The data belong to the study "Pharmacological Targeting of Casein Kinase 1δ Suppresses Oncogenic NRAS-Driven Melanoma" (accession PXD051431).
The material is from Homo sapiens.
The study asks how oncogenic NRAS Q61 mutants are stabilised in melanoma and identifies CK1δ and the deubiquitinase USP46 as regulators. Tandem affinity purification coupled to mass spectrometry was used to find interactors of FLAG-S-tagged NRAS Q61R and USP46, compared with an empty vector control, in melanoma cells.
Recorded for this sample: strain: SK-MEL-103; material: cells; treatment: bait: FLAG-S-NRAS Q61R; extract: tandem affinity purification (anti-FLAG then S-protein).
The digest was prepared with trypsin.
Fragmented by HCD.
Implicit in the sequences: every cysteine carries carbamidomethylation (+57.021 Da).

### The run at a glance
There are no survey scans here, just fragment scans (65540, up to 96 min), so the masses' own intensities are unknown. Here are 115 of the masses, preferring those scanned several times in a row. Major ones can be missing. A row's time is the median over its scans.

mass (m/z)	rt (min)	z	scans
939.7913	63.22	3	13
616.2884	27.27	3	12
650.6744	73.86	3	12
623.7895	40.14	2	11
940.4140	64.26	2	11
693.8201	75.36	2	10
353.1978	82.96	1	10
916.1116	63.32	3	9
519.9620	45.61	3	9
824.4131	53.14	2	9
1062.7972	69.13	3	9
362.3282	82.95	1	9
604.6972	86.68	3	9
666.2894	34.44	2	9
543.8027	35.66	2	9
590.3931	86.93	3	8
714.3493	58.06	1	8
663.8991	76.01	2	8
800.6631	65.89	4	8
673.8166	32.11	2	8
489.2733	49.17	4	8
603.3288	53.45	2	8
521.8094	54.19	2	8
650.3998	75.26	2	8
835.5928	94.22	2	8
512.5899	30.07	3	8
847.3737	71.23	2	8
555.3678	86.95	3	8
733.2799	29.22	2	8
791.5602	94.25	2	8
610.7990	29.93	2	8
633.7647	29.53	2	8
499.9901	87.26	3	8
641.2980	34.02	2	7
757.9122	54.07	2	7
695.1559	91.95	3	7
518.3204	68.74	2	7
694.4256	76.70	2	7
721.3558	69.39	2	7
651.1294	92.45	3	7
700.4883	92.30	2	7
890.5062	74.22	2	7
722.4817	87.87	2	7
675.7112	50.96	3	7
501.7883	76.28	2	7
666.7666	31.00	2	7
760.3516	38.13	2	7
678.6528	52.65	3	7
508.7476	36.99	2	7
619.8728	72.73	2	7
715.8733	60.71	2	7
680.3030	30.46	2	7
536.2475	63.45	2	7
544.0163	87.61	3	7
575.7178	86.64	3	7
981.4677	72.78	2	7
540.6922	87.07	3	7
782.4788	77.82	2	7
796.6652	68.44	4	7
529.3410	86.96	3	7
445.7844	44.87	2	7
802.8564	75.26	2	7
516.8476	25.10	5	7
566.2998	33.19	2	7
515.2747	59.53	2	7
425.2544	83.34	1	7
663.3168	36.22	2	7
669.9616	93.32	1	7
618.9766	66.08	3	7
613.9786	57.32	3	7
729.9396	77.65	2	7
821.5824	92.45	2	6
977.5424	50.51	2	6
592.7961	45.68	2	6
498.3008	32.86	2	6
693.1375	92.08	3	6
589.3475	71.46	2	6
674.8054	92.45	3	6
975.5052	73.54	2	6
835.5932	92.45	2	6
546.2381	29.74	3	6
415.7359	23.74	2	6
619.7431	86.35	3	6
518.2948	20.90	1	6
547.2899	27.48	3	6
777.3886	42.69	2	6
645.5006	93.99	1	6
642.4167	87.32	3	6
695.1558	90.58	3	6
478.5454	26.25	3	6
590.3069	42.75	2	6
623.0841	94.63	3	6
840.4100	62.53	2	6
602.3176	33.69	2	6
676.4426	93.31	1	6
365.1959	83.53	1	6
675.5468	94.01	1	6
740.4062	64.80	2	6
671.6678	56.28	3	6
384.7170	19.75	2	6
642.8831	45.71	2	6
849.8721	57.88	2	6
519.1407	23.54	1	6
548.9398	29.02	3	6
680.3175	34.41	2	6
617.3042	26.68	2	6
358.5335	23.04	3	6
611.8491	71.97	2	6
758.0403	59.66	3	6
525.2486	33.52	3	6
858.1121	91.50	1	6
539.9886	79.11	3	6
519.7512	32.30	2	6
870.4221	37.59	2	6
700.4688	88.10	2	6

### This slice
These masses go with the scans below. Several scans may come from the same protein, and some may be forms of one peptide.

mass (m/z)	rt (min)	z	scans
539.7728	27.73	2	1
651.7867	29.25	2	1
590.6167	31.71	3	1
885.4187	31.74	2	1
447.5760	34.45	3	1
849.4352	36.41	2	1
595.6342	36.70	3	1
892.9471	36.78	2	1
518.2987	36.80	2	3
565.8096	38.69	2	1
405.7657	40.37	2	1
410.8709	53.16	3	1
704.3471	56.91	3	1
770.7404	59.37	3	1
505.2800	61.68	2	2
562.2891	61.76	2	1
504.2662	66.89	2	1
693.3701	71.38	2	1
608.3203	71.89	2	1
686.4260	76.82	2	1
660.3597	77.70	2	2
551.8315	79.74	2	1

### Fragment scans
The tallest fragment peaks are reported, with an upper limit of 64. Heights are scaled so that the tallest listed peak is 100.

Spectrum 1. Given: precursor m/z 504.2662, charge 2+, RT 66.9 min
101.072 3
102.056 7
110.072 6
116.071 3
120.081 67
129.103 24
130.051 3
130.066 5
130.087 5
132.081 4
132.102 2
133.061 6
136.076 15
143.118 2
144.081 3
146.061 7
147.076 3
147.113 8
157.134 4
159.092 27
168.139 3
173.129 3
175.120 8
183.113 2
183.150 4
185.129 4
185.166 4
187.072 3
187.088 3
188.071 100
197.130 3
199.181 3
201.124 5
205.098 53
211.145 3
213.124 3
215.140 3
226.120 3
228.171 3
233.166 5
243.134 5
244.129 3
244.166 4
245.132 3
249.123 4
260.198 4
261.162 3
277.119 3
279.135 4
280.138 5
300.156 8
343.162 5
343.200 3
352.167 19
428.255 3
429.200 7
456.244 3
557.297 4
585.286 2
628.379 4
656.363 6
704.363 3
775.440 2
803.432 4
Putative IDs:
- VKDALEFW: good, 90%
Assignments:
101.072 3 unknown
102.056 7 immonium E
110.072 6 unknown
116.071 3 unknown
120.081 67 immonium F
129.103 24 unknown
130.051 3 unknown
130.066 5 unknown
130.087 5 unknown
132.081 4 unknown
132.102 2 unknown
133.061 6 unknown
136.076 15 unknown
143.118 2 unknown
144.081 3 unknown
146.061 7 unknown
147.076 3 unknown
147.113 8 unknown
157.134 4 unknown
159.092 27 immonium W
168.139 3 unknown
173.129 3 unknown
175.120 8 unknown
183.113 2 unknown
183.150 4 unknown
185.129 4 unknown
185.166 4 unknown
187.072 3 unknown
187.088 3 y(1)-H2O
188.071 100 unknown
197.130 3 unknown
199.181 3 unknown
201.124 5 unknown
205.098 53 y(1)
211.145 3 b(2)-NH3
213.124 3 unknown
215.140 3 unknown
226.120 3 unknown
228.171 3 b(2)
233.166 5 unknown
243.134 5 unknown
244.129 3 unknown
244.166 4 unknown
245.132 3 unknown
249.123 4 unknown
260.198 4 unknown
261.162 3 unknown
277.119 3 unknown
279.135 4 unknown
280.138 5 unknown
300.156 8 int(DAL)
343.162 5 unknown
343.200 3 b(3)
352.167 19 y(2)
428.255 3 int(KDAL)
429.200 7 int(DALE)
456.244 3 unknown
557.297 4 unknown
585.286 2 unknown
628.379 4 unknown
656.363 6 b(6)
704.363 3 unknown
775.440 2 a(7)
803.432 4 b(7)

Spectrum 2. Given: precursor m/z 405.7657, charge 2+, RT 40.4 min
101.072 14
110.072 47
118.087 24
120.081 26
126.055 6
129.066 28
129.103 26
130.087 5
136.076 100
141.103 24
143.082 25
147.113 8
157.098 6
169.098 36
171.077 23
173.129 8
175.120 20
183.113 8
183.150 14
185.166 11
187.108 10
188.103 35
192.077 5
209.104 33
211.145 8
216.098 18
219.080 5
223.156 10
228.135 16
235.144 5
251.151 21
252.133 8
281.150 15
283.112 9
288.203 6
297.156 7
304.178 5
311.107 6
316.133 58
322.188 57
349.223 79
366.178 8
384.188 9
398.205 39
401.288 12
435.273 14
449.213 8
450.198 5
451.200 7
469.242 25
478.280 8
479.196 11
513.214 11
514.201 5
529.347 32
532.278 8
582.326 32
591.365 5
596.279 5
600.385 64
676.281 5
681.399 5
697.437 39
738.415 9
Putative IDs:
- LPAQLLR: firm, 99%
Assignments:
101.072 14 immonium Q
110.072 47 unknown
118.087 24 unknown
120.081 26 unknown
126.055 6 unknown
129.066 28 unknown
129.103 26 unknown
130.087 5 unknown
136.076 100 unknown
141.103 24 unknown
143.082 25 unknown
147.113 8 unknown
157.098 6 unknown
169.098 36 unknown
171.077 23 unknown
173.129 8 unknown
175.120 20 y(1)
183.113 8 unknown
183.150 14 a(2)
185.166 11 unknown
187.108 10 unknown
188.103 35 unknown
192.077 5 unknown
209.104 33 unknown
211.145 8 b(2)
216.098 18 unknown
219.080 5 unknown
223.156 10 unknown
228.135 16 unknown
235.144 5 unknown
251.151 21 unknown
252.133 8 unknown
281.150 15 unknown
283.112 9 unknown
288.203 6 y(2)
297.156 7 int(PAQ)
304.178 5 unknown
311.107 6 unknown
316.133 58 unknown
322.188 57 unknown
349.223 79 y(6)²⁺
366.178 8 unknown
384.188 9 unknown
398.205 39 unknown
401.288 12 y(3)
435.273 14 unknown
449.213 8 unknown
450.198 5 unknown
451.200 7 unknown
469.242 25 unknown
478.280 8 unknown
479.196 11 unknown
513.214 11 unknown
514.201 5 unknown
529.347 32 y(4)
532.278 8 unknown
582.326 32 unknown
591.365 5 unknown
596.279 5 unknown
600.385 64 y(5)
676.281 5 unknown
681.399 5 unknown
697.437 39 y(6)
738.415 9 unknown

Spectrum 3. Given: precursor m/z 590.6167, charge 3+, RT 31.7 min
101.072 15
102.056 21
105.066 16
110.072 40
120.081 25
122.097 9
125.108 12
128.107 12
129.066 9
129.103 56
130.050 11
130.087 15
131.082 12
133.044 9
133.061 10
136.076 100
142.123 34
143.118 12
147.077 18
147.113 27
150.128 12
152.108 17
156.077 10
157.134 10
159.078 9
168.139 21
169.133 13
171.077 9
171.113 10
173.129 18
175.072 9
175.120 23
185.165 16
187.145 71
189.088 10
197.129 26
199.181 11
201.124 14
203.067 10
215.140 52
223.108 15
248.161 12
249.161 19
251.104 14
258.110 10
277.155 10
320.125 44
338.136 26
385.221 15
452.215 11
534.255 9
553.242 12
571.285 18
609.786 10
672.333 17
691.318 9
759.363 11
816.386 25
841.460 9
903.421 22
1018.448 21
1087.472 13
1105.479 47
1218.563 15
Putative IDs:
- LTSSYLSDSGSTGEHTK: firm, 99%
Assignments:
101.072 15 unknown
102.056 21 immonium E
105.066 16 unknown
110.072 40 immonium H
120.081 25 unknown
122.097 9 unknown
125.108 12 unknown
128.107 12 unknown
129.066 9 unknown
129.103 56 y(1)-H2O
130.050 11 unknown
130.087 15 y(1)-NH3
131.082 12 int(TG-CO)
133.044 9 unknown
133.061 10 unknown
136.076 100 immonium Y
142.123 34 unknown
143.118 12 unknown
147.077 18 int(SS-CO)
147.113 27 y(1)
150.128 12 unknown
152.108 17 unknown
156.077 10 unknown
157.134 10 unknown
159.078 9 int(TG)
168.139 21 unknown
169.133 13 unknown
171.077 9 int(TS-H2O)
171.113 10 unknown
173.129 18 int(LS-CO)
175.072 9 int(SS)
175.120 23 unknown
185.165 16 unknown
187.145 71 a(2)
189.088 10 int(TS)
197.129 26 b(2)-H2O
199.181 11 unknown
201.124 14 int(LS)
203.067 10 int(SD)
215.140 52 b(2)
223.108 15 int(SY-CO)
248.161 12 y(2)
249.161 19 int(YL-CO)
251.104 14 int(SY)
258.110 10 unknown
277.155 10 int(YL)
320.125 44 int(SSY-H2O)
338.136 26 int(SSY)
385.221 15 y(3)
452.215 11 y(9)²⁺
534.255 9 b(5)-H2O
553.242 12 y(11)²⁺
571.285 18 y(5)
609.786 10 y(12)²⁺
672.333 17 y(6)
691.318 9 y(13)²⁺
759.363 11 y(7)
816.386 25 y(8)
841.460 9 unknown
903.421 22 y(9)
1018.448 21 y(10)
1087.472 13 y(11)-H2O
1105.479 47 y(11)
1218.563 15 y(12)

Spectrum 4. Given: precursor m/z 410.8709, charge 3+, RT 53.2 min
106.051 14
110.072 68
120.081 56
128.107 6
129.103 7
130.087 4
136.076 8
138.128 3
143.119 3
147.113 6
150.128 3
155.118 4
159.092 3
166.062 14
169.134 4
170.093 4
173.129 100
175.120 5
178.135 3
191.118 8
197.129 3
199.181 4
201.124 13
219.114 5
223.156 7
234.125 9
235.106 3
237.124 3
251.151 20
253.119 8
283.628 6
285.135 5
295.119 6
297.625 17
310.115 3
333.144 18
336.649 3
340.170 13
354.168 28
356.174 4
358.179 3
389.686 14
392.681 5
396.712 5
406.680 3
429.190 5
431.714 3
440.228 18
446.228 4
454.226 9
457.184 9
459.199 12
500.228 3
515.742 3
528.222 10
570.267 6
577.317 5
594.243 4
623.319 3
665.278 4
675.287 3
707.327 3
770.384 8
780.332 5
Putative IDs:
- SLLHGDFHAFS: firm, 99%
Assignments:
106.051 14 y(1)
110.072 68 immonium H
120.081 56 immonium F
128.107 6 unknown
129.103 7 unknown
130.087 4 unknown
136.076 8 unknown
138.128 3 unknown
143.119 3 unknown
147.113 6 unknown
150.128 3 unknown
155.118 4 unknown
159.092 3 unknown
166.062 14 unknown
169.134 4 unknown
170.093 4 unknown
173.129 100 a(2)
175.120 5 unknown
178.135 3 unknown
191.118 8 int(AF-CO)
197.129 3 unknown
199.181 4 unknown
201.124 13 b(2)
219.114 5 int(AF)
223.156 7 int(LH-CO)
234.125 9 unknown
235.106 3 y(2)-H2O
237.124 3 unknown
251.151 20 int(LH)
253.119 8 y(2)
283.628 6 unknown
285.135 5 int(FH)
295.119 6 unknown
297.625 17 unknown
310.115 3 int(HGD)
333.144 18 unknown
336.649 3 unknown
340.170 13 unknown
354.168 28 unknown
356.174 4 int(FHA)
358.179 3 unknown
389.686 14 unknown
392.681 5 unknown
396.712 5 unknown
406.680 3 unknown
429.190 5 unknown
431.714 3 unknown
440.228 18 unknown
446.228 4 unknown
454.226 9 b(8)²⁺
457.184 9 int(HGDF)
459.199 12 y(8)²⁺
500.228 3 unknown
515.742 3 y(9)²⁺
528.222 10 unknown
570.267 6 unknown
577.317 5 unknown
594.243 4 unknown
623.319 3 b(6)
665.278 4 unknown
675.287 3 unknown
707.327 3 unknown
770.384 8 b(7)
780.332 5 y(7)

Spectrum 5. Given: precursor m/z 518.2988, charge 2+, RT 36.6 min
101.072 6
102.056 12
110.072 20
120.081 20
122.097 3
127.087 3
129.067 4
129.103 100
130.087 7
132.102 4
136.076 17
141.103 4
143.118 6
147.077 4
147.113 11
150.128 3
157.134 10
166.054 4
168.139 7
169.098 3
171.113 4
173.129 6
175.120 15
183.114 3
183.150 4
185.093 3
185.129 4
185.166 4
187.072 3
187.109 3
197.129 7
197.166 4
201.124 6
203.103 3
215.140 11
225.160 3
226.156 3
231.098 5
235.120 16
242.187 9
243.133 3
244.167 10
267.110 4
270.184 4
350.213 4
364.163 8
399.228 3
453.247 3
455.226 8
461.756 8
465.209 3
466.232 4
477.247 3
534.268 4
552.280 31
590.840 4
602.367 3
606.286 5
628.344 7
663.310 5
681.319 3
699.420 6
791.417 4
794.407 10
Putative IDs:
- LKLEPHEGL: firm, 99%
Assignments:
101.072 6 unknown
102.056 12 immonium E
110.072 20 immonium H
120.081 20 unknown
122.097 3 unknown
127.087 3 unknown
129.067 4 unknown
129.103 100 unknown
130.087 7 unknown
132.102 4 y(1)
136.076 17 unknown
141.103 4 unknown
143.118 6 unknown
147.077 4 unknown
147.113 11 unknown
150.128 3 unknown
157.134 10 unknown
166.054 4 unknown
168.139 7 unknown
169.098 3 unknown
171.113 4 y(2)-H2O
173.129 6 unknown
175.120 15 unknown
183.114 3 unknown
183.150 4 unknown
185.093 3 unknown
185.129 4 unknown
185.166 4 unknown
187.072 3 unknown
187.109 3 unknown
197.129 7 unknown
197.166 4 unknown
201.124 6 unknown
203.103 3 unknown
215.140 11 unknown
225.160 3 b(2)-NH3
226.156 3 unknown
231.098 5 unknown
235.120 16 unknown
242.187 9 b(2)
243.133 3 unknown
244.167 10 unknown
267.110 4 unknown
270.184 4 unknown
350.213 4 unknown
364.163 8 int(EPH)
399.228 3 unknown
453.247 3 unknown
455.226 8 y(4)
461.756 8 y(8)²⁺
465.209 3 unknown
466.232 4 unknown
477.247 3 int(LEPH)
534.268 4 y(5)-H2O
552.280 31 y(5)
590.840 4 unknown
602.367 3 unknown
606.286 5 unknown
628.344 7 unknown
663.310 5 y(6)-H2O
681.319 3 y(6)
699.420 6 unknown
791.417 4 unknown
794.407 10 y(7)

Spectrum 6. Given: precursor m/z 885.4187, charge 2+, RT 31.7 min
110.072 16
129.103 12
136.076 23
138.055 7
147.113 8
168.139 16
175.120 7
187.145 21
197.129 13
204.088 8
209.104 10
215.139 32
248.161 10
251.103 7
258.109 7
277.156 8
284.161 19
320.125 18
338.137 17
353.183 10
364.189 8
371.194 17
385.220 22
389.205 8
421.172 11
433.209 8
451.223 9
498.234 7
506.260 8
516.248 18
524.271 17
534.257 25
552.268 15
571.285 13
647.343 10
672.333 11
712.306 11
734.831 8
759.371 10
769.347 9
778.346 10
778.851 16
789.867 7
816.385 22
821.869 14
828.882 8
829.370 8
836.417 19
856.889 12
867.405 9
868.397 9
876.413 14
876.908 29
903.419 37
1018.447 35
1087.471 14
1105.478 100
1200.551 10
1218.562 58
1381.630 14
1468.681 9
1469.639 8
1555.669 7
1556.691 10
Same neutral mass as scan 3, in a different charge state and at about the same time. Recurring here: scan 3's y(5), y(6), y(7), y(8), y(9), y(10), y(11) and y(12).
Putative IDs:
- LTSSYLSDSGSTGEHTK: firm, 99%
Assignments:
110.072 16 immonium H
129.103 12 y(1)-H2O
136.076 23 immonium Y
138.055 7 unknown
147.113 8 y(1)
168.139 16 unknown
175.120 7 unknown
187.145 21 a(2)
197.129 13 b(2)-H2O
204.088 8 unknown
209.104 10 unknown
215.139 32 b(2)
248.161 10 y(2)
251.103 7 int(SY)
258.109 7 unknown
277.156 8 int(YL)
284.161 19 b(3)-H2O
320.125 18 int(SSY-H2O)
338.137 17 int(SSY)
353.183 10 unknown
364.189 8 int(SYL)
371.194 17 b(4)-H2O
385.220 22 y(3)
389.205 8 b(4)
421.172 11 unknown
433.209 8 unknown
451.223 9 int(SSYL)
498.234 7 unknown
506.260 8 unknown
516.248 18 unknown
524.271 17 a(5)
534.257 25 b(5)-H2O
552.268 15 b(5)
571.285 13 y(5)
647.343 10 b(6)-H2O
672.333 11 y(6)
712.306 11 unknown
734.831 8 y(14)²⁺
759.371 10 y(7)
769.347 9 y(15)-H2O²⁺
778.346 10 y(15)²⁺
778.851 16 y(15)²⁺ 13C
789.867 7 unknown
816.385 22 y(8)
821.869 14 unknown
828.882 8 unknown
829.370 8 unknown
836.417 19 unknown
856.889 12 unknown
867.405 9 b(8)
868.397 9 unknown
876.413 14 precursor-H2O²⁺
876.908 29 precursor-NH3²⁺
903.419 37 y(9)
1018.447 35 y(10)
1087.471 14 y(11)-H2O
1105.478 100 y(11)
1200.551 10 y(12)-H2O
1218.562 58 y(12)
1381.630 14 y(13)
1468.681 9 unknown
1469.639 8 unknown
1555.669 7 unknown
1556.691 10 unknown

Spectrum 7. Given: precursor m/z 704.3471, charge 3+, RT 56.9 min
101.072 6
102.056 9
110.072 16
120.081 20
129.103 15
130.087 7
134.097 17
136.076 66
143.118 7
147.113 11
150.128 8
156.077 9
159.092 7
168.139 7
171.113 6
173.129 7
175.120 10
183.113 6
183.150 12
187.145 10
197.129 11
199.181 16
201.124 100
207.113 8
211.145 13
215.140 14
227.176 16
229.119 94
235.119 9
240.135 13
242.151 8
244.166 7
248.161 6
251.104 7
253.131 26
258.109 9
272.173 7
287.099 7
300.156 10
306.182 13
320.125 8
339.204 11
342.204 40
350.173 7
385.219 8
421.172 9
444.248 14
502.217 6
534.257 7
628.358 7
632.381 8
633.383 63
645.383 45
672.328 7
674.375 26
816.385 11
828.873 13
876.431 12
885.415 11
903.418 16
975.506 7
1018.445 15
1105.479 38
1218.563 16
Compared with scan 3, this peptide measures about 341.19 Da heavier. Shared peaks include that scan's y(2), y(3), y(6), y(8), y(9), y(10), y(11) and y(12).
Putative IDs:
- DLLLTSSYLSDSGSTGEHTK: firm, 99%
Assignments:
101.072 6 unknown
102.056 9 immonium E
110.072 16 immonium H
120.081 20 unknown
129.103 15 y(1)-H2O
130.087 7 y(1)-NH3
134.097 17 unknown
136.076 66 immonium Y
143.118 7 unknown
147.113 11 y(1)
150.128 8 unknown
156.077 9 unknown
159.092 7 unknown
168.139 7 unknown
171.113 6 unknown
173.129 7 unknown
175.120 10 unknown
183.113 6 unknown
183.150 12 unknown
187.145 10 int(LT-CO)
197.129 11 int(LT-H2O)
199.181 16 int(LL-CO)
201.124 100 a(2)
207.113 8 unknown
211.145 13 unknown
215.140 14 int(LT)
227.176 16 int(LL)
229.119 94 b(2)
235.119 9 unknown
240.135 13 unknown
242.151 8 unknown
244.166 7 unknown
248.161 6 y(2)
251.104 7 int(SY)
253.131 26 unknown
258.109 9 unknown
272.173 7 unknown
287.099 7 unknown
300.156 10 unknown
306.182 13 unknown
320.125 8 unknown
339.204 11 unknown
342.204 40 b(3)
350.173 7 unknown
385.219 8 y(3)
421.172 9 unknown
444.248 14 unknown
502.217 6 unknown
534.257 7 unknown
628.358 7 unknown
632.381 8 unknown
633.383 63 unknown
645.383 45 unknown
672.328 7 y(6)
674.375 26 unknown
816.385 11 y(8)
828.873 13 y(16)²⁺
876.431 12 unknown
885.415 11 y(17)²⁺
903.418 16 y(9)
975.506 7 unknown
1018.445 15 y(10)
1105.479 38 y(11)
1218.563 16 y(12)

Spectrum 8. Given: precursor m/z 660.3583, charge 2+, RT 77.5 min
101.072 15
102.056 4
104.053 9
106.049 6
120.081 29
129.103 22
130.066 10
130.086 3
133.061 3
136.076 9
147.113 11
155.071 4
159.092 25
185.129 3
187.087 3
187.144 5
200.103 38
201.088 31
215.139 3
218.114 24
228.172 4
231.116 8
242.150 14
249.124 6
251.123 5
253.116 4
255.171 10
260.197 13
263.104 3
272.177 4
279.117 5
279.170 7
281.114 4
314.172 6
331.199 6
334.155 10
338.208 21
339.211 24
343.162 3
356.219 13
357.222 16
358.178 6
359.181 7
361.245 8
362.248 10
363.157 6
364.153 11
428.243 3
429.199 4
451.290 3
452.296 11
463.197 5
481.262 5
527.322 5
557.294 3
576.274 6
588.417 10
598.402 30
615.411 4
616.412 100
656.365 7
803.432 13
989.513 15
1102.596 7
Relative to scan 1, the neutral mass is about 312.18 Da heavier. The peaks in common include scan 1's b(2), b(6) and b(7).
Putative IDs:
- VKDALEFWLQA: firm, 99%
Assignments:
101.072 15 immonium Q
102.056 4 immonium E
104.053 9 unknown
106.049 6 unknown
120.081 29 immonium F
129.103 22 unknown
130.066 10 unknown
130.086 3 unknown
133.061 3 unknown
136.076 9 unknown
147.113 11 unknown
155.071 4 unknown
159.092 25 immonium W
185.129 3 unknown
187.087 3 unknown
187.144 5 unknown
200.103 38 y(2)-H2O
201.088 31 y(2)-NH3
215.139 3 unknown
218.114 24 y(2)
228.172 4 b(2)
231.116 8 unknown
242.150 14 unknown
249.124 6 unknown
251.123 5 unknown
253.116 4 unknown
255.171 10 unknown
260.197 13 unknown
263.104 3 unknown
272.177 4 unknown
279.117 5 unknown
279.170 7 unknown
281.114 4 unknown
314.172 6 y(3)-NH3
331.199 6 y(3)
334.155 10 unknown
338.208 21 unknown
339.211 24 unknown
343.162 3 unknown
356.219 13 unknown
357.222 16 unknown
358.178 6 unknown
359.181 7 unknown
361.245 8 unknown
362.248 10 unknown
363.157 6 unknown
364.153 11 unknown
428.243 3 unknown
429.199 4 int(DALE)
451.290 3 unknown
452.296 11 unknown
463.197 5 int(EFW)
481.262 5 unknown
527.322 5 b(5)
557.294 3 unknown
576.274 6 unknown
588.417 10 unknown
598.402 30 unknown
615.411 4 unknown
616.412 100 unknown
656.365 7 b(6)
803.432 13 b(7)
989.513 15 b(8)
1102.596 7 b(9)

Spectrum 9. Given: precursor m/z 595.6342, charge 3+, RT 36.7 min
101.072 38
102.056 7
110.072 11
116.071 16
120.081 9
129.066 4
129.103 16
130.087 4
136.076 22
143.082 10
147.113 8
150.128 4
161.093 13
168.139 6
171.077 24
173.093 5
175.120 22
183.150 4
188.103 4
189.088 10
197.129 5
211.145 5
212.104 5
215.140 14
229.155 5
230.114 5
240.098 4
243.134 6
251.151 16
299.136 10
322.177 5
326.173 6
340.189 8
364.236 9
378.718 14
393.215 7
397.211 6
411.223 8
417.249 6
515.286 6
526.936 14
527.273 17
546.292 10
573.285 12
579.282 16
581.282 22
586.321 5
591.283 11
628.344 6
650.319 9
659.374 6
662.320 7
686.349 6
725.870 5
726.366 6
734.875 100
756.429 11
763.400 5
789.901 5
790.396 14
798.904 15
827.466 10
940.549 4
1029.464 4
Putative IDs:
- STQPGREEGSPLELER: firm, 99%
Assignments:
101.072 38 immonium Q
102.056 7 immonium E
110.072 11 unknown
116.071 16 unknown
120.081 9 unknown
129.066 4 unknown
129.103 16 unknown
130.087 4 unknown
136.076 22 unknown
143.082 10 unknown
147.113 8 unknown
150.128 4 unknown
161.093 13 a(2)
168.139 6 unknown
171.077 24 b(2)-H2O
173.093 5 unknown
175.120 22 y(1)
183.150 4 unknown
188.103 4 unknown
189.088 10 b(2)
197.129 5 unknown
211.145 5 unknown
212.104 5 unknown
215.140 14 unknown
229.155 5 unknown
230.114 5 unknown
240.098 4 unknown
243.134 6 unknown
251.151 16 unknown
299.136 10 b(3)-H2O
322.177 5 int(PLE-H2O)
326.173 6 unknown
340.189 8 int(PLE)
364.236 9 unknown
378.718 14 y(6)²⁺
393.215 7 unknown
397.211 6 unknown
411.223 8 unknown
417.249 6 y(3)
515.286 6 unknown
526.936 14 unknown
527.273 17 unknown
546.292 10 y(4)
573.285 12 unknown
579.282 16 unknown
581.282 22 unknown
586.321 5 unknown
591.283 11 unknown
628.344 6 unknown
650.319 9 unknown
659.374 6 y(5)
662.320 7 unknown
686.349 6 y(12)²⁺
725.870 5 y(13)-H2O²⁺
726.366 6 y(13)-NH3²⁺
734.875 100 y(13)²⁺
756.429 11 y(6)
763.400 5 unknown
789.901 5 y(14)-H2O²⁺
790.396 14 y(14)-NH3²⁺
798.904 15 y(14)²⁺
827.466 10 unknown
940.549 4 unknown
1029.464 4 b(10)

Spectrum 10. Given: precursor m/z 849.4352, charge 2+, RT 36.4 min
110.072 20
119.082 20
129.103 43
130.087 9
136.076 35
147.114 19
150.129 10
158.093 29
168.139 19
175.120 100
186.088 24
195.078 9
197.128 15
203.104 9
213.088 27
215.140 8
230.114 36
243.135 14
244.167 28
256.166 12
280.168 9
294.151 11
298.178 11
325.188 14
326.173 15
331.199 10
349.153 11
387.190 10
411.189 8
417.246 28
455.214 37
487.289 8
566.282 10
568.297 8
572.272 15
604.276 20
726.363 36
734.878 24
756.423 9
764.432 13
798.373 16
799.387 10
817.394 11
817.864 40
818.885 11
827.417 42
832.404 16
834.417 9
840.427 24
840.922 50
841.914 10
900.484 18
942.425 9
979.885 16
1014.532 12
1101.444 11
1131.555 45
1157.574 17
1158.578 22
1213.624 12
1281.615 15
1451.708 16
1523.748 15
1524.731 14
Relative to scan 9, the neutral mass is about 87.02 Da lighter. Shared peaks include scan 9's y(1), y(3), y(6) and y(13)²⁺. Shifted by that mass: that scan's b(10) to 942.43 (b(9) here).
Putative IDs:
- TQPGREEGSPLELER: fair, 75%
Assignments:
110.072 20 unknown
119.082 20 unknown
129.103 43 unknown
130.087 9 unknown
136.076 35 unknown
147.114 19 unknown
150.129 10 unknown
158.093 29 y(1)-NH3
168.139 19 unknown
175.120 100 y(1)
186.088 24 unknown
195.078 9 unknown
197.128 15 unknown
203.104 9 unknown
213.088 27 b(2)-NH3
215.140 8 unknown
230.114 36 b(2)
243.135 14 unknown
244.167 28 unknown
256.166 12 unknown
280.168 9 int(SPL-H2O)
294.151 11 unknown
298.178 11 int(SPL)
325.188 14 unknown
326.173 15 unknown
331.199 10 unknown
349.153 11 unknown
387.190 10 unknown
411.189 8 unknown
417.246 28 y(3)
455.214 37 unknown
487.289 8 unknown
566.282 10 unknown
568.297 8 unknown
572.272 15 unknown
604.276 20 unknown
726.363 36 y(13)-NH3²⁺
734.878 24 y(13)²⁺
756.423 9 y(6)
764.432 13 unknown
798.373 16 b(7)
799.387 10 unknown
817.394 11 unknown
817.864 40 unknown
818.885 11 unknown
827.417 42 unknown
832.404 16 unknown
834.417 9 unknown
840.427 24 precursor-H2O²⁺
840.922 50 precursor-NH3²⁺
841.914 10 unknown
900.484 18 y(8)
942.425 9 b(9)
979.885 16 unknown
1014.532 12 unknown
1101.444 11 unknown
1131.555 45 unknown
1157.574 17 unknown
1158.578 22 y(10)
1213.624 12 unknown
1281.615 15 b(12)
1451.708 16 y(13)-NH3
1523.748 15 b(14)
1524.731 14 unknown

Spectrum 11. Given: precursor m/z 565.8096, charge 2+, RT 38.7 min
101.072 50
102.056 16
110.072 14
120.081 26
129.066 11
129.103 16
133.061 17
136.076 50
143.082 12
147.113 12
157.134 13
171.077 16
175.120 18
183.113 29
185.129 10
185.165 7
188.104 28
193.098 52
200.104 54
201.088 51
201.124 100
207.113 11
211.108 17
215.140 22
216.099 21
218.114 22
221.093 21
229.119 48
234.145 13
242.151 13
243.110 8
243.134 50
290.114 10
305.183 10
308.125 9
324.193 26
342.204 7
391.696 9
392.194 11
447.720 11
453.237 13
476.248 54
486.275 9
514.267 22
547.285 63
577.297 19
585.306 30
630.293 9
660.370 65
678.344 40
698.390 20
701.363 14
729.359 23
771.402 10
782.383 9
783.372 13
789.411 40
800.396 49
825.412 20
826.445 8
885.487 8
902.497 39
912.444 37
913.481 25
Putative IDs:
- EVLELAGNASK: firm, 99%
Assignments:
101.072 50 unknown
102.056 16 a(1)
110.072 14 unknown
120.081 26 unknown
129.066 11 unknown
129.103 16 y(1)-H2O
133.061 17 unknown
136.076 50 unknown
143.082 12 unknown
147.113 12 y(1)
157.134 13 unknown
171.077 16 unknown
175.120 18 unknown
183.113 29 unknown
185.129 10 unknown
185.165 7 unknown
188.104 28 unknown
193.098 52 unknown
200.104 54 unknown
201.088 51 unknown
201.124 100 a(2)
207.113 11 unknown
211.108 17 b(2)-H2O
215.140 22 unknown
216.099 21 unknown
218.114 22 unknown
221.093 21 unknown
229.119 48 b(2)
234.145 13 y(2)
242.151 13 int(LAG)
243.110 8 int(AGN)
243.134 50 unknown
290.114 10 unknown
305.183 10 y(3)
308.125 9 unknown
324.193 26 b(3)-H2O
342.204 7 b(3)
391.696 9 unknown
392.194 11 unknown
447.720 11 unknown
453.237 13 b(4)-H2O
476.248 54 y(5)
486.275 9 unknown
514.267 22 unknown
547.285 63 y(6)
577.297 19 unknown
585.306 30 unknown
630.293 9 unknown
660.370 65 y(7)
678.344 40 unknown
698.390 20 unknown
701.363 14 unknown
729.359 23 unknown
771.402 10 y(8)-H2O
782.383 9 unknown
783.372 13 unknown
789.411 40 y(8)
800.396 49 unknown
825.412 20 unknown
826.445 8 unknown
885.487 8 unknown
902.497 39 y(9)
912.444 37 unknown
913.481 25 unknown

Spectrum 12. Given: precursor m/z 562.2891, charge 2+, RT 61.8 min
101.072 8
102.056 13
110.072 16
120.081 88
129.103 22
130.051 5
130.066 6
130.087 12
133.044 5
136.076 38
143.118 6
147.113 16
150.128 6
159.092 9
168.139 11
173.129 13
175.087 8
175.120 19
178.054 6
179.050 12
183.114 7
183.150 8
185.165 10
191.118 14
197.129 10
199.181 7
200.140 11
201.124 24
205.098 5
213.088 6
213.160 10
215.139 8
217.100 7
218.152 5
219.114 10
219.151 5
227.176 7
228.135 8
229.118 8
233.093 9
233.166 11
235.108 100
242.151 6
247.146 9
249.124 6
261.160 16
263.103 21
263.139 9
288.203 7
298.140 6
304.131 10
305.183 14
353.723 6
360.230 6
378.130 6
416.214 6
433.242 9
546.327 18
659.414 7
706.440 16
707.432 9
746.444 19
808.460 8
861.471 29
Putative IDs:
- DFDSLLQSAK: firm, 99%
Assignments:
101.072 8 immonium Q
102.056 13 unknown
110.072 16 unknown
120.081 88 immonium F
129.103 22 y(1)-H2O
130.051 5 unknown
130.066 6 unknown
130.087 12 y(1)-NH3
133.044 5 unknown
136.076 38 unknown
143.118 6 unknown
147.113 16 y(1)
150.128 6 unknown
159.092 9 unknown
168.139 11 unknown
173.129 13 unknown
175.087 8 unknown
175.120 19 unknown
178.054 6 unknown
179.050 12 unknown
183.114 7 unknown
183.150 8 unknown
185.165 10 unknown
191.118 14 unknown
197.129 10 unknown
199.181 7 int(LL-CO)
200.140 11 y(2)-H2O
201.124 24 y(2)-NH3
205.098 5 unknown
213.088 6 unknown
213.160 10 unknown
215.139 8 unknown
217.100 7 unknown
218.152 5 y(2)
219.114 10 unknown
219.151 5 unknown
227.176 7 int(LL)
228.135 8 unknown
229.118 8 unknown
233.093 9 unknown
233.166 11 unknown
235.108 100 a(2)
242.151 6 int(LQ)
247.146 9 unknown
249.124 6 unknown
261.160 16 unknown
263.103 21 b(2)
263.139 9 unknown
288.203 7 unknown
298.140 6 unknown
304.131 10 unknown
305.183 14 y(3)
353.723 6 unknown
360.230 6 unknown
378.130 6 b(3)
416.214 6 y(4)-NH3
433.242 9 y(4)
546.327 18 y(5)
659.414 7 y(6)
706.440 16 unknown
707.432 9 unknown
746.444 19 y(7)
808.460 8 unknown
861.471 29 y(8)

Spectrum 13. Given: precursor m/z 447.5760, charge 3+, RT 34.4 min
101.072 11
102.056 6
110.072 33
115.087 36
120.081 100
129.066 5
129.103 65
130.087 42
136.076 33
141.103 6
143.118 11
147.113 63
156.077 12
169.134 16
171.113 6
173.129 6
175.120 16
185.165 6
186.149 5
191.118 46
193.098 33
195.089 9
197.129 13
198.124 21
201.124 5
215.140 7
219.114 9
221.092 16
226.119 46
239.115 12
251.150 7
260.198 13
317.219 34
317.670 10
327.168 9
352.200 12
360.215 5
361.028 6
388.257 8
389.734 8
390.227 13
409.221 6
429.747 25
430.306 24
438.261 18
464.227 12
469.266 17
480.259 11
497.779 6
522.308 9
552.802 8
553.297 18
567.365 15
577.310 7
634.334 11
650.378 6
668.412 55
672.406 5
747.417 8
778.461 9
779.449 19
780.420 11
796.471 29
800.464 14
Putative IDs:
- AFQGHGAGNLAGLK: firm, 99%
Assignments:
101.072 11 immonium Q
102.056 6 unknown
110.072 33 immonium H
115.087 36 unknown
120.081 100 immonium F
129.066 5 unknown
129.103 65 y(1)-H2O
130.087 42 y(1)-NH3
136.076 33 unknown
141.103 6 unknown
143.118 11 unknown
147.113 63 y(1)
156.077 12 unknown
169.134 16 unknown
171.113 6 unknown
173.129 6 unknown
175.120 16 unknown
185.165 6 unknown
186.149 5 unknown
191.118 46 a(2)
193.098 33 unknown
195.089 9 unknown
197.129 13 unknown
198.124 21 unknown
201.124 5 unknown
215.140 7 unknown
219.114 9 b(2)
221.092 16 unknown
226.119 46 unknown
239.115 12 unknown
251.150 7 unknown
260.198 13 y(2)
317.219 34 y(3)
317.670 10 unknown
327.168 9 unknown
352.200 12 unknown
360.215 5 unknown
361.028 6 unknown
388.257 8 y(4)
389.734 8 unknown
390.227 13 unknown
409.221 6 unknown
429.747 25 unknown
430.306 24 unknown
438.261 18 unknown
464.227 12 unknown
469.266 17 y(10)²⁺
480.259 11 unknown
497.779 6 y(11)²⁺
522.308 9 unknown
552.802 8 unknown
553.297 18 y(12)-NH3²⁺
567.365 15 unknown
577.310 7 unknown
634.334 11 unknown
650.378 6 unknown
668.412 55 unknown
672.406 5 y(7)
747.417 8 unknown
778.461 9 unknown
779.449 19 unknown
780.420 11 unknown
796.471 29 unknown
800.464 14 y(9)

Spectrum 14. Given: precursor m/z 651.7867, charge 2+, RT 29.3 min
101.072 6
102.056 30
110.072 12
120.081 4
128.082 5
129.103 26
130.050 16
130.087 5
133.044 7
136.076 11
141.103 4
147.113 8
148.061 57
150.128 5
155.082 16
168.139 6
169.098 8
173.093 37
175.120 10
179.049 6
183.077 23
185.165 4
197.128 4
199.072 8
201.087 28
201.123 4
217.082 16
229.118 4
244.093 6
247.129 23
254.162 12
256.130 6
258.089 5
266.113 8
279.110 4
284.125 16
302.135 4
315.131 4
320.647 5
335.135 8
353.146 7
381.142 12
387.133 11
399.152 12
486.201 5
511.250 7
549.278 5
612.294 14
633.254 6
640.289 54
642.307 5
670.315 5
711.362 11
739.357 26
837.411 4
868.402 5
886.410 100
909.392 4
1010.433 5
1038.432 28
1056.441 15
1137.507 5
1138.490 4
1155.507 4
Putative IDs:
- EATDPRPCEVE: firm, 99%
Assignments:
101.072 6 unknown
102.056 30 a(1)
110.072 12 unknown
120.081 4 unknown
128.082 5 unknown
129.103 26 unknown
130.050 16 y(1)-H2O
130.087 5 unknown
133.044 7 immonium C(cam)
136.076 11 unknown
141.103 4 unknown
147.113 8 unknown
148.061 57 y(1)
150.128 5 unknown
155.082 16 unknown
168.139 6 unknown
169.098 8 unknown
173.093 37 a(2)
175.120 10 unknown
179.049 6 unknown
183.077 23 b(2)-H2O
185.165 4 unknown
197.128 4 unknown
199.072 8 int(TD-H2O)
201.087 28 b(2)
201.123 4 unknown
217.082 16 int(TD)
229.118 4 y(2)-H2O
244.093 6 unknown
247.129 23 y(2)
254.162 12 int(PR)
256.130 6 unknown
258.089 5 unknown
266.113 8 unknown
279.110 4 unknown
284.125 16 b(3)-H2O
302.135 4 b(3)
315.131 4 unknown
320.647 5 unknown
335.135 8 unknown
353.146 7 unknown
381.142 12 unknown
387.133 11 int(PCE)
399.152 12 b(4)-H2O
486.201 5 int(PCEV)
511.250 7 unknown
549.278 5 unknown
612.294 14 unknown
633.254 6 y(5)
640.289 54 int(PRPCE)
642.307 5 unknown
670.315 5 b(6)
711.362 11 unknown
739.357 26 int(PRPCEV)
837.411 4 unknown
868.402 5 y(7)-H2O
886.410 100 y(7)
909.392 4 b(8)-H2O
1010.433 5 unknown
1038.432 28 b(9)-H2O
1056.441 15 b(9)
1137.507 5 b(10)-H2O
1138.490 4 b(10)-NH3
1155.507 4 b(10)

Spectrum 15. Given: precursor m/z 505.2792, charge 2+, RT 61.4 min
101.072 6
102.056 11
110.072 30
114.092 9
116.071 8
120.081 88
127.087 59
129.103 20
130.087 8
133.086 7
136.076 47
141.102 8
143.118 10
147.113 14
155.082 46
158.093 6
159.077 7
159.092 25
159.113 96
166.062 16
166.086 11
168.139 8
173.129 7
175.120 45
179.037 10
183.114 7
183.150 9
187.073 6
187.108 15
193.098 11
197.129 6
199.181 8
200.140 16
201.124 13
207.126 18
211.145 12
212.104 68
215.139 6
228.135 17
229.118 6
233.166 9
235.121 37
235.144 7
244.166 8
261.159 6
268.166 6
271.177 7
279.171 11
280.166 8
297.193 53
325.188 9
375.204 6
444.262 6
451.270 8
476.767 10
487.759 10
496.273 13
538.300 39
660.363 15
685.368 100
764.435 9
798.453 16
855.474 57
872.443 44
Putative IDs:
- GPGLFSYIR: firm, 99%
Assignments:
101.072 6 unknown
102.056 11 unknown
110.072 30 unknown
114.092 9 unknown
116.071 8 unknown
120.081 88 immonium F
127.087 59 a(2)
129.103 20 unknown
130.087 8 unknown
133.086 7 unknown
136.076 47 immonium Y
141.102 8 unknown
143.118 10 unknown
147.113 14 unknown
155.082 46 b(2)
158.093 6 y(1)-NH3
159.077 7 unknown
159.092 25 unknown
159.113 96 unknown
166.062 16 unknown
166.086 11 unknown
168.139 8 unknown
173.129 7 unknown
175.120 45 y(1)
179.037 10 unknown
183.114 7 unknown
183.150 9 unknown
187.073 6 unknown
187.108 15 unknown
193.098 11 unknown
197.129 6 unknown
199.181 8 unknown
200.140 16 unknown
201.124 13 unknown
207.126 18 unknown
211.145 12 unknown
212.104 68 b(3)
215.139 6 unknown
228.135 17 unknown
229.118 6 unknown
233.166 9 int(LF-CO)
235.121 37 unknown
235.144 7 unknown
244.166 8 unknown
261.159 6 int(LF)
268.166 6 int(PGL)
271.177 7 y(2)-NH3
279.171 11 unknown
280.166 8 unknown
297.193 53 a(4)
325.188 9 b(4)
375.204 6 unknown
444.262 6 unknown
451.270 8 y(3)
476.767 10 y(8)²⁺
487.759 10 unknown
496.273 13 precursor-H2O²⁺
538.300 39 y(4)
660.363 15 unknown
685.368 100 y(5)
764.435 9 unknown
798.453 16 y(6)
855.474 57 y(7)
872.443 44 unknown

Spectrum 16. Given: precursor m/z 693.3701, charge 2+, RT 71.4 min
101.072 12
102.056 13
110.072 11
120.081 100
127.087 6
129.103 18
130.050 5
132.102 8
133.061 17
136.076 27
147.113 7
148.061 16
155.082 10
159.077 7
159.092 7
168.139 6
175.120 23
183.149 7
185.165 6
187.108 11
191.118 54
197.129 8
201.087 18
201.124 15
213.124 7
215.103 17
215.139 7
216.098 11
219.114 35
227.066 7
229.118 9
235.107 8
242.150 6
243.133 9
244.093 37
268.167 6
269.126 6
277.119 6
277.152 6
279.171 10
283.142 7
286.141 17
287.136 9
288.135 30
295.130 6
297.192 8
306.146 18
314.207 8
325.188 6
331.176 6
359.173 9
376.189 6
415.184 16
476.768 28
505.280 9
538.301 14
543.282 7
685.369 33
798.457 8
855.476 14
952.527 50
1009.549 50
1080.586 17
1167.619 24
Compared with scan 15, the neutral mass is about 376.18 Da heavier. Shared peaks include scan 15's y(1), y(4), y(5), y(6), y(7) and y(8)²⁺.
Putative IDs:
- AFSAGPGLFSYIR: firm, 99%
Assignments:
101.072 12 unknown
102.056 13 unknown
110.072 11 unknown
120.081 100 immonium F
127.087 6 int(GP-CO)
129.103 18 unknown
130.050 5 unknown
132.102 8 unknown
133.061 17 unknown
136.076 27 immonium Y
147.113 7 unknown
148.061 16 unknown
155.082 10 int(GP)
159.077 7 int(SA)
159.092 7 unknown
168.139 6 unknown
175.120 23 y(1)
183.149 7 unknown
185.165 6 unknown
187.108 11 unknown
191.118 54 a(2)
197.129 8 unknown
201.087 18 unknown
201.124 15 unknown
213.124 7 unknown
215.103 17 unknown
215.139 7 unknown
216.098 11 int(SAG)
219.114 35 b(2)
227.066 7 unknown
229.118 9 unknown
235.107 8 int(FS)
242.150 6 unknown
243.133 9 unknown
244.093 37 unknown
268.167 6 int(PGL)
269.126 6 unknown
277.119 6 unknown
277.152 6 unknown
279.171 10 unknown
283.142 7 int(AGPG)
286.141 17 unknown
287.136 9 unknown
288.135 30 b(3)-H2O
295.130 6 unknown
297.192 8 unknown
306.146 18 b(3)
314.207 8 unknown
325.188 6 int(GPGL)
331.176 6 unknown
359.173 9 b(4)-H2O
376.189 6 unknown
415.184 16 unknown
476.768 28 y(8)²⁺
505.280 9 y(9)²⁺
538.301 14 y(4)
543.282 7 unknown
685.369 33 y(5)
798.457 8 y(6)
855.476 14 y(7)
952.527 50 y(8)
1009.549 50 y(9)
1080.586 17 y(10)
1167.619 24 y(11)

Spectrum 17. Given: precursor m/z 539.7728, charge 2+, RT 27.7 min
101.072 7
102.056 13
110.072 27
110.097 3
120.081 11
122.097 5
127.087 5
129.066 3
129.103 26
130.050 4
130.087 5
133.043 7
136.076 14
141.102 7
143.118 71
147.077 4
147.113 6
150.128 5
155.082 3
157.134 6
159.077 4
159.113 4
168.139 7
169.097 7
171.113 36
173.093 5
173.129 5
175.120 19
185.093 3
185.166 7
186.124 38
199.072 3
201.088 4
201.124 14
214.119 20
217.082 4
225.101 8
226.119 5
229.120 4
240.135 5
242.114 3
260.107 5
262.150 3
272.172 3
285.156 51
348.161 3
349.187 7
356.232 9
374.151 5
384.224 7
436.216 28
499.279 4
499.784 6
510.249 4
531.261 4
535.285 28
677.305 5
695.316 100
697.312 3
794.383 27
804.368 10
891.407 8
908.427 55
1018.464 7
Putative IDs:
- AVNVCVSSSR: firm, 99%
Assignments:
101.072 7 unknown
102.056 13 unknown
110.072 27 unknown
110.097 3 unknown
120.081 11 unknown
122.097 5 unknown
127.087 5 unknown
129.066 3 unknown
129.103 26 unknown
130.050 4 unknown
130.087 5 unknown
133.043 7 immonium C(cam)
136.076 14 unknown
141.102 7 unknown
143.118 71 a(2)
147.077 4 unknown
147.113 6 unknown
150.128 5 unknown
155.082 3 unknown
157.134 6 unknown
159.077 4 unknown
159.113 4 unknown
168.139 7 unknown
169.097 7 unknown
171.113 36 b(2)
173.093 5 unknown
173.129 5 unknown
175.120 19 y(1)
185.093 3 unknown
185.166 7 unknown
186.124 38 int(VN-CO)
199.072 3 unknown
201.088 4 unknown
201.124 14 unknown
214.119 20 int(VN)
217.082 4 unknown
225.101 8 unknown
226.119 5 unknown
229.120 4 unknown
240.135 5 unknown
242.114 3 unknown
260.107 5 int(VC)
262.150 3 y(2)
272.172 3 unknown
285.156 51 b(3)
348.161 3 y(6)²⁺
349.187 7 y(3)
356.232 9 a(4)
374.151 5 int(NVC)
384.224 7 b(4)
436.216 28 y(4)
499.279 4 unknown
499.784 6 unknown
510.249 4 unknown
531.261 4 precursor-NH3²⁺
535.285 28 y(5)
677.305 5 y(6)-H2O
695.316 100 y(6)
697.312 3 unknown
794.383 27 y(7)
804.368 10 unknown
891.407 8 y(8)-NH3
908.427 55 y(8)
1018.464 7 unknown

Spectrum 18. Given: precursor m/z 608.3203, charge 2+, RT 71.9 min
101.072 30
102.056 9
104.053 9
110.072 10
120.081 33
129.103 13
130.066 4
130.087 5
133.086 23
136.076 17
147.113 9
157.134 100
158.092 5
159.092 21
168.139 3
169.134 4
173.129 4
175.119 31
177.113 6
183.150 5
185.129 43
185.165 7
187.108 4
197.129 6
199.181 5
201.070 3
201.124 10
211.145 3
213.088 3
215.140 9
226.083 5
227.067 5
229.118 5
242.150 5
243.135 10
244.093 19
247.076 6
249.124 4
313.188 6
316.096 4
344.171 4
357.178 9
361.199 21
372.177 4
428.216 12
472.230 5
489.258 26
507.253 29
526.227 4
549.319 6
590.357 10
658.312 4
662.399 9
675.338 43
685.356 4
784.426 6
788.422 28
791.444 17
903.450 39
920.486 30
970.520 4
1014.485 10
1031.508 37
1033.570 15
Putative IDs:
- AIQDLWQWR: firm, 99%
Assignments:
101.072 30 immonium Q
102.056 9 unknown
104.053 9 unknown
110.072 10 unknown
120.081 33 unknown
129.103 13 unknown
130.066 4 unknown
130.087 5 unknown
133.086 23 unknown
136.076 17 unknown
147.113 9 unknown
157.134 100 a(2)
158.092 5 y(1)-NH3
159.092 21 immonium W
168.139 3 unknown
169.134 4 unknown
173.129 4 unknown
175.119 31 y(1)
177.113 6 unknown
183.150 5 unknown
185.129 43 b(2)
185.165 7 unknown
187.108 4 unknown
197.129 6 unknown
199.181 5 unknown
201.070 3 unknown
201.124 10 int(DL-CO)
211.145 3 unknown
213.088 3 unknown
215.140 9 unknown
226.083 5 unknown
227.067 5 unknown
229.118 5 int(DL)
242.150 5 int(IQ)
243.135 10 unknown
244.093 19 int(QD)
247.076 6 unknown
249.124 4 unknown
313.188 6 b(3)
316.096 4 unknown
344.171 4 y(2)-NH3
357.178 9 int(IQD)
361.199 21 y(2)
372.177 4 unknown
428.216 12 b(4)
472.230 5 y(3)-NH3
489.258 26 y(3)
507.253 29 y(7)-H2O²⁺
526.227 4 unknown
549.319 6 unknown
590.357 10 unknown
658.312 4 y(4)-NH3
662.399 9 unknown
675.338 43 y(4)
685.356 4 unknown
784.426 6 unknown
788.422 28 y(5)
791.444 17 unknown
903.450 39 y(6)
920.486 30 unknown
970.520 4 unknown
1014.485 10 y(7)-NH3
1031.508 37 y(7)
1033.570 15 unknown

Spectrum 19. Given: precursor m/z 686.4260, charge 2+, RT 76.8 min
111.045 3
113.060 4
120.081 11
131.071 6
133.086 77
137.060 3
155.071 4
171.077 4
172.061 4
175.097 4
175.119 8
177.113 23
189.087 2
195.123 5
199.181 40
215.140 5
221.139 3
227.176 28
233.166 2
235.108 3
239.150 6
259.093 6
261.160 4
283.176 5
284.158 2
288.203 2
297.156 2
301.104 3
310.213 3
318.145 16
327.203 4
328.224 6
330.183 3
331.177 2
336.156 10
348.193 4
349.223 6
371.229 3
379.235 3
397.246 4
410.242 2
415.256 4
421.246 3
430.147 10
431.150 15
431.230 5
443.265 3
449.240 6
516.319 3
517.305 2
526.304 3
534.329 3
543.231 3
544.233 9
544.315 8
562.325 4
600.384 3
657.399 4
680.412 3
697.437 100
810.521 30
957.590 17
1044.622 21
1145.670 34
Against scan 2, the neutral mass is about 561.32 Da heavier. The peaks in common include scan 2's y(1), y(2), y(5), y(6) and y(6)²⁺.
Putative IDs:
- LLTSFLPAQLLR: firm, 99%
Assignments:
111.045 3 unknown
113.060 4 unknown
120.081 11 immonium F
131.071 6 unknown
133.086 77 unknown
137.060 3 unknown
155.071 4 unknown
171.077 4 int(TS-H2O)
172.061 4 unknown
175.097 4 unknown
175.119 8 y(1)
177.113 23 unknown
189.087 2 int(TS)
195.123 5 unknown
199.181 40 a(2)
215.140 5 int(LT)
221.139 3 unknown
227.176 28 b(2)
233.166 2 int(FL-CO)
235.108 3 int(SF)
239.150 6 unknown
259.093 6 unknown
261.160 4 int(FL)
283.176 5 unknown
284.158 2 unknown
288.203 2 y(2)
297.156 2 int(PAQ)
301.104 3 unknown
310.213 3 b(3)-H2O
318.145 16 int(TSF-H2O)
327.203 4 unknown
328.224 6 b(3)
330.183 3 int(SFL-H2O)
331.177 2 unknown
336.156 10 int(TSF)
348.193 4 int(SFL)
349.223 6 y(6)²⁺
371.229 3 unknown
379.235 3 unknown
397.246 4 b(4)-H2O
410.242 2 int(LPAQ)
415.256 4 b(4)
421.246 3 unknown
430.147 10 unknown
431.150 15 unknown
431.230 5 unknown
443.265 3 unknown
449.240 6 int(LTSF)
516.319 3 unknown
517.305 2 unknown
526.304 3 unknown
534.329 3 a(5)
543.231 3 unknown
544.233 9 unknown
544.315 8 b(5)-H2O
562.325 4 b(5)
600.384 3 y(5)
657.399 4 b(6)-H2O
680.412 3 y(6)-NH3
697.437 100 y(6)
810.521 30 y(7)
957.590 17 y(8)
1044.622 21 y(9)
1145.670 34 y(10)

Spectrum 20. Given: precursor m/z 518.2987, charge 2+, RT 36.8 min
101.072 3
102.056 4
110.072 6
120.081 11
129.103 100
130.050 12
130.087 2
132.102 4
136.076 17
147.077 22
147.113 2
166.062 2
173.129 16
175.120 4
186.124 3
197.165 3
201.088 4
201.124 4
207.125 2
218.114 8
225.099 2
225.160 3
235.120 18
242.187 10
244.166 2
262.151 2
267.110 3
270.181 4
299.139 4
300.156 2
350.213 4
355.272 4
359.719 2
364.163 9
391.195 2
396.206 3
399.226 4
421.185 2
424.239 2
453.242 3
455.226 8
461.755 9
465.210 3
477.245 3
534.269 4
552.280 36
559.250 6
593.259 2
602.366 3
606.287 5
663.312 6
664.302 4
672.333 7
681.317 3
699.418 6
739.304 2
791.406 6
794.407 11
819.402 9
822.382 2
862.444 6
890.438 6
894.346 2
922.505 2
The same precursor as scan 5 and at about the same time. Recurring here: that scan's b(2), y(1), y(4), y(5), y(6), y(7) and y(8)²⁺.
Putative IDs:
- LKLEPHEGL: firm, 99%
Assignments:
101.072 3 unknown
102.056 4 immonium E
110.072 6 immonium H
120.081 11 unknown
129.103 100 unknown
130.050 12 unknown
130.087 2 unknown
132.102 4 y(1)
136.076 17 unknown
147.077 22 unknown
147.113 2 unknown
166.062 2 unknown
173.129 16 unknown
175.120 4 unknown
186.124 3 unknown
197.165 3 unknown
201.088 4 unknown
201.124 4 unknown
207.125 2 unknown
218.114 8 unknown
225.099 2 unknown
225.160 3 b(2)-NH3
235.120 18 unknown
242.187 10 b(2)
244.166 2 unknown
262.151 2 unknown
267.110 3 unknown
270.181 4 unknown
299.139 4 unknown
300.156 2 y(3)-H2O
350.213 4 unknown
355.272 4 b(3)
359.719 2 b(6)²⁺
364.163 9 int(EPH)
391.195 2 unknown
396.206 3 unknown
399.226 4 unknown
421.185 2 int(PHEG)
424.239 2 b(7)²⁺
453.242 3 y(8)-NH3²⁺
455.226 8 y(4)
461.755 9 y(8)²⁺
465.210 3 unknown
477.245 3 int(LEPH)
534.269 4 y(5)-H2O
552.280 36 y(5)
559.250 6 unknown
593.259 2 unknown
602.366 3 unknown
606.287 5 unknown
663.312 6 y(6)-H2O
664.302 4 unknown
672.333 7 unknown
681.317 3 y(6)
699.418 6 unknown
739.304 2 unknown
791.406 6 unknown
794.407 11 y(7)
819.402 9 unknown
822.382 2 unknown
862.444 6 unknown
890.438 6 unknown
894.346 2 unknown
922.505 2 y(8)

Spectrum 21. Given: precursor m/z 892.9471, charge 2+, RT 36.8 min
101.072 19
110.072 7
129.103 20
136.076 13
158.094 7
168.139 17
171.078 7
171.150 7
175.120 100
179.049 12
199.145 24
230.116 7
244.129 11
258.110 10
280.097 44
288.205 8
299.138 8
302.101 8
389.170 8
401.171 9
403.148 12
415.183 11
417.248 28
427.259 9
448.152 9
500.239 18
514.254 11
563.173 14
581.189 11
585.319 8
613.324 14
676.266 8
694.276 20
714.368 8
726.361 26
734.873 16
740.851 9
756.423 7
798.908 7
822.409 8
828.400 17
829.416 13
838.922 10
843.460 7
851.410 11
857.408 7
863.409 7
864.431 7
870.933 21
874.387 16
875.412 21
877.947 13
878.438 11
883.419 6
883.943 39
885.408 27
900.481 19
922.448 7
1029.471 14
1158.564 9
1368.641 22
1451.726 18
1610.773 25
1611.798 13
The same neutral mass as scan 9, in a different charge state and at about the same time. Shared peaks include scan 9's b(10), y(1), y(3), y(6), y(13)²⁺ and y(14)²⁺.
Putative IDs:
- STQPGREEGSPLELER: firm, 99%
Assignments:
101.072 19 immonium Q
110.072 7 unknown
129.103 20 unknown
136.076 13 unknown
158.094 7 y(1)-NH3
168.139 17 unknown
171.078 7 b(2)-H2O
171.150 7 unknown
175.120 100 y(1)
179.049 12 unknown
199.145 24 unknown
230.116 7 int(TQ)
244.129 11 unknown
258.110 10 unknown
280.097 44 unknown
288.205 8 unknown
299.138 8 b(3)-H2O
302.101 8 unknown
389.170 8 unknown
401.171 9 unknown
403.148 12 int(EEGS)
415.183 11 unknown
417.248 28 y(3)
427.259 9 unknown
448.152 9 unknown
500.239 18 unknown
514.254 11 unknown
563.173 14 unknown
581.189 11 unknown
585.319 8 unknown
613.324 14 unknown
676.266 8 unknown
694.276 20 unknown
714.368 8 unknown
726.361 26 y(13)-NH3²⁺
734.873 16 y(13)²⁺
740.851 9 unknown
756.423 7 y(6)
798.908 7 y(14)²⁺
822.409 8 unknown
828.400 17 unknown
829.416 13 unknown
838.922 10 unknown
843.460 7 y(7)
851.410 11 unknown
857.408 7 a(8)
863.409 7 unknown
864.431 7 unknown
870.933 21 unknown
874.387 16 unknown
875.412 21 unknown
877.947 13 unknown
878.438 11 unknown
883.419 6 unknown
883.943 39 precursor-H2O²⁺
885.408 27 b(8)
900.481 19 y(8)
922.448 7 unknown
1029.471 14 b(10)
1158.564 9 y(10)
1368.641 22 b(13)
1451.726 18 y(13)-NH3
1610.773 25 b(15)
1611.798 13 unknown

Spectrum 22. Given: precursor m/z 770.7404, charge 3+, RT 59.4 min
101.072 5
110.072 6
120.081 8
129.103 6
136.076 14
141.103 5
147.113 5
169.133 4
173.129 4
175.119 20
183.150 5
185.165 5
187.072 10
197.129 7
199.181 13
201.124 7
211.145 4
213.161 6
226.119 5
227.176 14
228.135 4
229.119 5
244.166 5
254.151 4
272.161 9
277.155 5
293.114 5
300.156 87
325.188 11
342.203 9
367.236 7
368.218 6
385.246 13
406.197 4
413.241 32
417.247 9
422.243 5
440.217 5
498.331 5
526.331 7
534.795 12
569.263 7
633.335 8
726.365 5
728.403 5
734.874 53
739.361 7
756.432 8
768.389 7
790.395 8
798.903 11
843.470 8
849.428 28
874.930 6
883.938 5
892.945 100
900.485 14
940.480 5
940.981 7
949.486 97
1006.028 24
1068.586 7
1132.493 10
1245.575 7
Compared with scan 9, the neutral mass is about 525.32 Da heavier. The peaks in common include scan 9's y(1), y(3), y(6), y(13)²⁺ and y(14)²⁺.
Putative IDs:
- ADLLLSTQPGREEGSPLELER: firm, 99%
Assignments:
101.072 5 immonium Q
110.072 6 unknown
120.081 8 unknown
129.103 6 unknown
136.076 14 unknown
141.103 5 unknown
147.113 5 unknown
169.133 4 unknown
173.129 4 int(LS-CO)
175.119 20 y(1)
183.150 5 int(PL-CO)
185.165 5 unknown
187.072 10 b(2)
197.129 7 unknown
199.181 13 int(LL-CO)
201.124 7 int(LS)
211.145 4 int(PL)
213.161 6 unknown
226.119 5 int(QP)
227.176 14 int(LL)
228.135 4 unknown
229.119 5 int(DL)
244.166 5 unknown
254.151 4 unknown
272.161 9 a(3)
277.155 5 unknown
293.114 5 unknown
300.156 87 b(3)
325.188 11 unknown
342.203 9 int(DLL)
367.236 7 unknown
368.218 6 unknown
385.246 13 a(4)
406.197 4 unknown
413.241 32 b(4)
417.247 9 y(3)
422.243 5 unknown
440.217 5 unknown
498.331 5 unknown
526.331 7 unknown
534.795 12 unknown
569.263 7 unknown
633.335 8 unknown
726.365 5 y(13)-NH3²⁺
728.403 5 unknown
734.874 53 y(13)²⁺
739.361 7 unknown
756.432 8 y(6)
768.389 7 unknown
790.395 8 y(14)-NH3²⁺
798.903 11 y(14)²⁺
843.470 8 unknown
849.428 28 y(15)²⁺
874.930 6 unknown
883.938 5 y(16)-H2O²⁺
892.945 100 y(16)²⁺
900.485 14 y(8)
940.480 5 y(17)-H2O²⁺
940.981 7 y(17)-NH3²⁺
949.486 97 y(17)²⁺
1006.028 24 y(18)²⁺
1068.586 7 unknown
1132.493 10 unknown
1245.575 7 unknown

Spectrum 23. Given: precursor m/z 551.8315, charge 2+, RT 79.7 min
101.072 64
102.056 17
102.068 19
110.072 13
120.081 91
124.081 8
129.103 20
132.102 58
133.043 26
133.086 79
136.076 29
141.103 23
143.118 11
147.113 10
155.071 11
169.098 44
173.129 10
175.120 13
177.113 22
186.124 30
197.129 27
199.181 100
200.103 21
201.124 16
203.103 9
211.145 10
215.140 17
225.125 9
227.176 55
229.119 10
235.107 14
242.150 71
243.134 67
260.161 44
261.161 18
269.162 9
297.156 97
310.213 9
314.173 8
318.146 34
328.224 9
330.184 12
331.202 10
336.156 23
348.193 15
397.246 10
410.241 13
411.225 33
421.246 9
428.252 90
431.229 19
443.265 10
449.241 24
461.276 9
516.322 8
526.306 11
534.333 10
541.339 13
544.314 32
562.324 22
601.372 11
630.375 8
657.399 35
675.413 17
Relative to scan 19, this peptide measures about 269.19 Da lighter. Shared peaks include scan 19's b(2), b(3) and b(5). Moved by the same mass: scan 19's y(5) to 331.20 (y(3) here), y(6) to 428.25 (y(4) here), y(7) to 541.34 (y(5) here).
Putative IDs:
- LLTSFLPAQL: firm, 99%
Assignments:
101.072 64 immonium Q
102.056 17 unknown
102.068 19 unknown
110.072 13 unknown
120.081 91 immonium F
124.081 8 unknown
129.103 20 unknown
132.102 58 y(1)
133.043 26 unknown
133.086 79 unknown
136.076 29 unknown
141.103 23 int(PA-CO)
143.118 11 unknown
147.113 10 unknown
155.071 11 unknown
169.098 44 int(PA)
173.129 10 unknown
175.120 13 unknown
177.113 22 unknown
186.124 30 unknown
197.129 27 int(LT-H2O)
199.181 100 a(2)
200.103 21 int(AQ)
201.124 16 unknown
203.103 9 unknown
211.145 10 int(LP)
215.140 17 int(LT)
225.125 9 unknown
227.176 55 b(2)
229.119 10 unknown
235.107 14 int(SF)
242.150 71 y(2)-H2O
243.134 67 y(2)-NH3
260.161 44 y(2)
261.161 18 int(FL)
269.162 9 unknown
297.156 97 int(PAQ)
310.213 9 b(3)-H2O
314.173 8 y(3)-NH3
318.146 34 int(TSF-H2O)
328.224 9 b(3)
330.184 12 int(SFL-H2O)
331.202 10 y(3)
336.156 23 int(TSF)
348.193 15 int(SFL)
397.246 10 b(4)-H2O
410.241 13 y(4)-H2O
411.225 33 y(4)-NH3
421.246 9 unknown
428.252 90 y(4)
431.229 19 unknown
443.265 10 unknown
449.241 24 int(LTSF)
461.276 9 unknown
516.322 8 unknown
526.306 11 unknown
534.333 10 a(5)
541.339 13 y(5)
544.314 32 b(5)-H2O
562.324 22 b(5)
601.372 11 unknown
630.375 8 unknown
657.399 35 b(6)-H2O
675.413 17 b(6)

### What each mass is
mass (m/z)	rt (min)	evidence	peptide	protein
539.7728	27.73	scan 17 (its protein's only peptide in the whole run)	AVNVCVSSSR	KRT81 (or a close relative), a contaminant (rests on one peptide)
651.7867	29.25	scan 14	EATDPRPCEVE	CAPZA2
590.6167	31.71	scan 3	LTSSYLSDSGSTGEHTK	SLC3A2
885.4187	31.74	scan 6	LTSSYLSDSGSTGEHTK	SLC3A2
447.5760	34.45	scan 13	AFQGHGAGNLAGLK	SLC3A2
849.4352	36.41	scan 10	TQPGREEGSPLELER (uncertain)	SLC3A2, if the peptide is right
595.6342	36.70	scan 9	STQPGREEGSPLELER	SLC3A2
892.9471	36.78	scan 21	STQPGREEGSPLELER	SLC3A2
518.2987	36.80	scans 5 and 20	LKLEPHEGL	SLC3A2
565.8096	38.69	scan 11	EVLELAGNASK	H2AZ1 (or a close relative)
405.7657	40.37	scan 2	LPAQLLR	SLC3A2
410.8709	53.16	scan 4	SLLHGDFHAFS	SLC3A2
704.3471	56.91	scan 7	DLLLTSSYLSDSGSTGEHTK	SLC3A2
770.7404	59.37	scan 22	ADLLLSTQPGREEGSPLELER	SLC3A2
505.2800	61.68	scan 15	GPGLFSYIR	SLC3A2
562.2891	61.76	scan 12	DFDSLLQSAK	SLC3A2
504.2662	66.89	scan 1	VKDALEFW	SLC3A2
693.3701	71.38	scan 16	AFSAGPGLFSYIR	SLC3A2
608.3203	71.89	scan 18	AIQDLWQWR	NPM1
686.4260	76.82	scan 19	LLTSFLPAQLLR	SLC3A2
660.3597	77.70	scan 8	VKDALEFWLQA	SLC3A2
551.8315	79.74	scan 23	LLTSFLPAQL	SLC3A2

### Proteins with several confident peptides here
- Scans 1, 2, 3, 4, 5, 6, 7, 8, 9, 12, 13, 15, 16, 19, 20, 21, 22 and 23: 15 peptides of Amino acid transporter heavy chain SLC3A2 (SLC3A2, P08195). These scans cover residues 232-245, 289-298, 330-340, 397-416, 440-451, 535-555 and 593-622 of its 630 residues. Scan 10 may belong here too.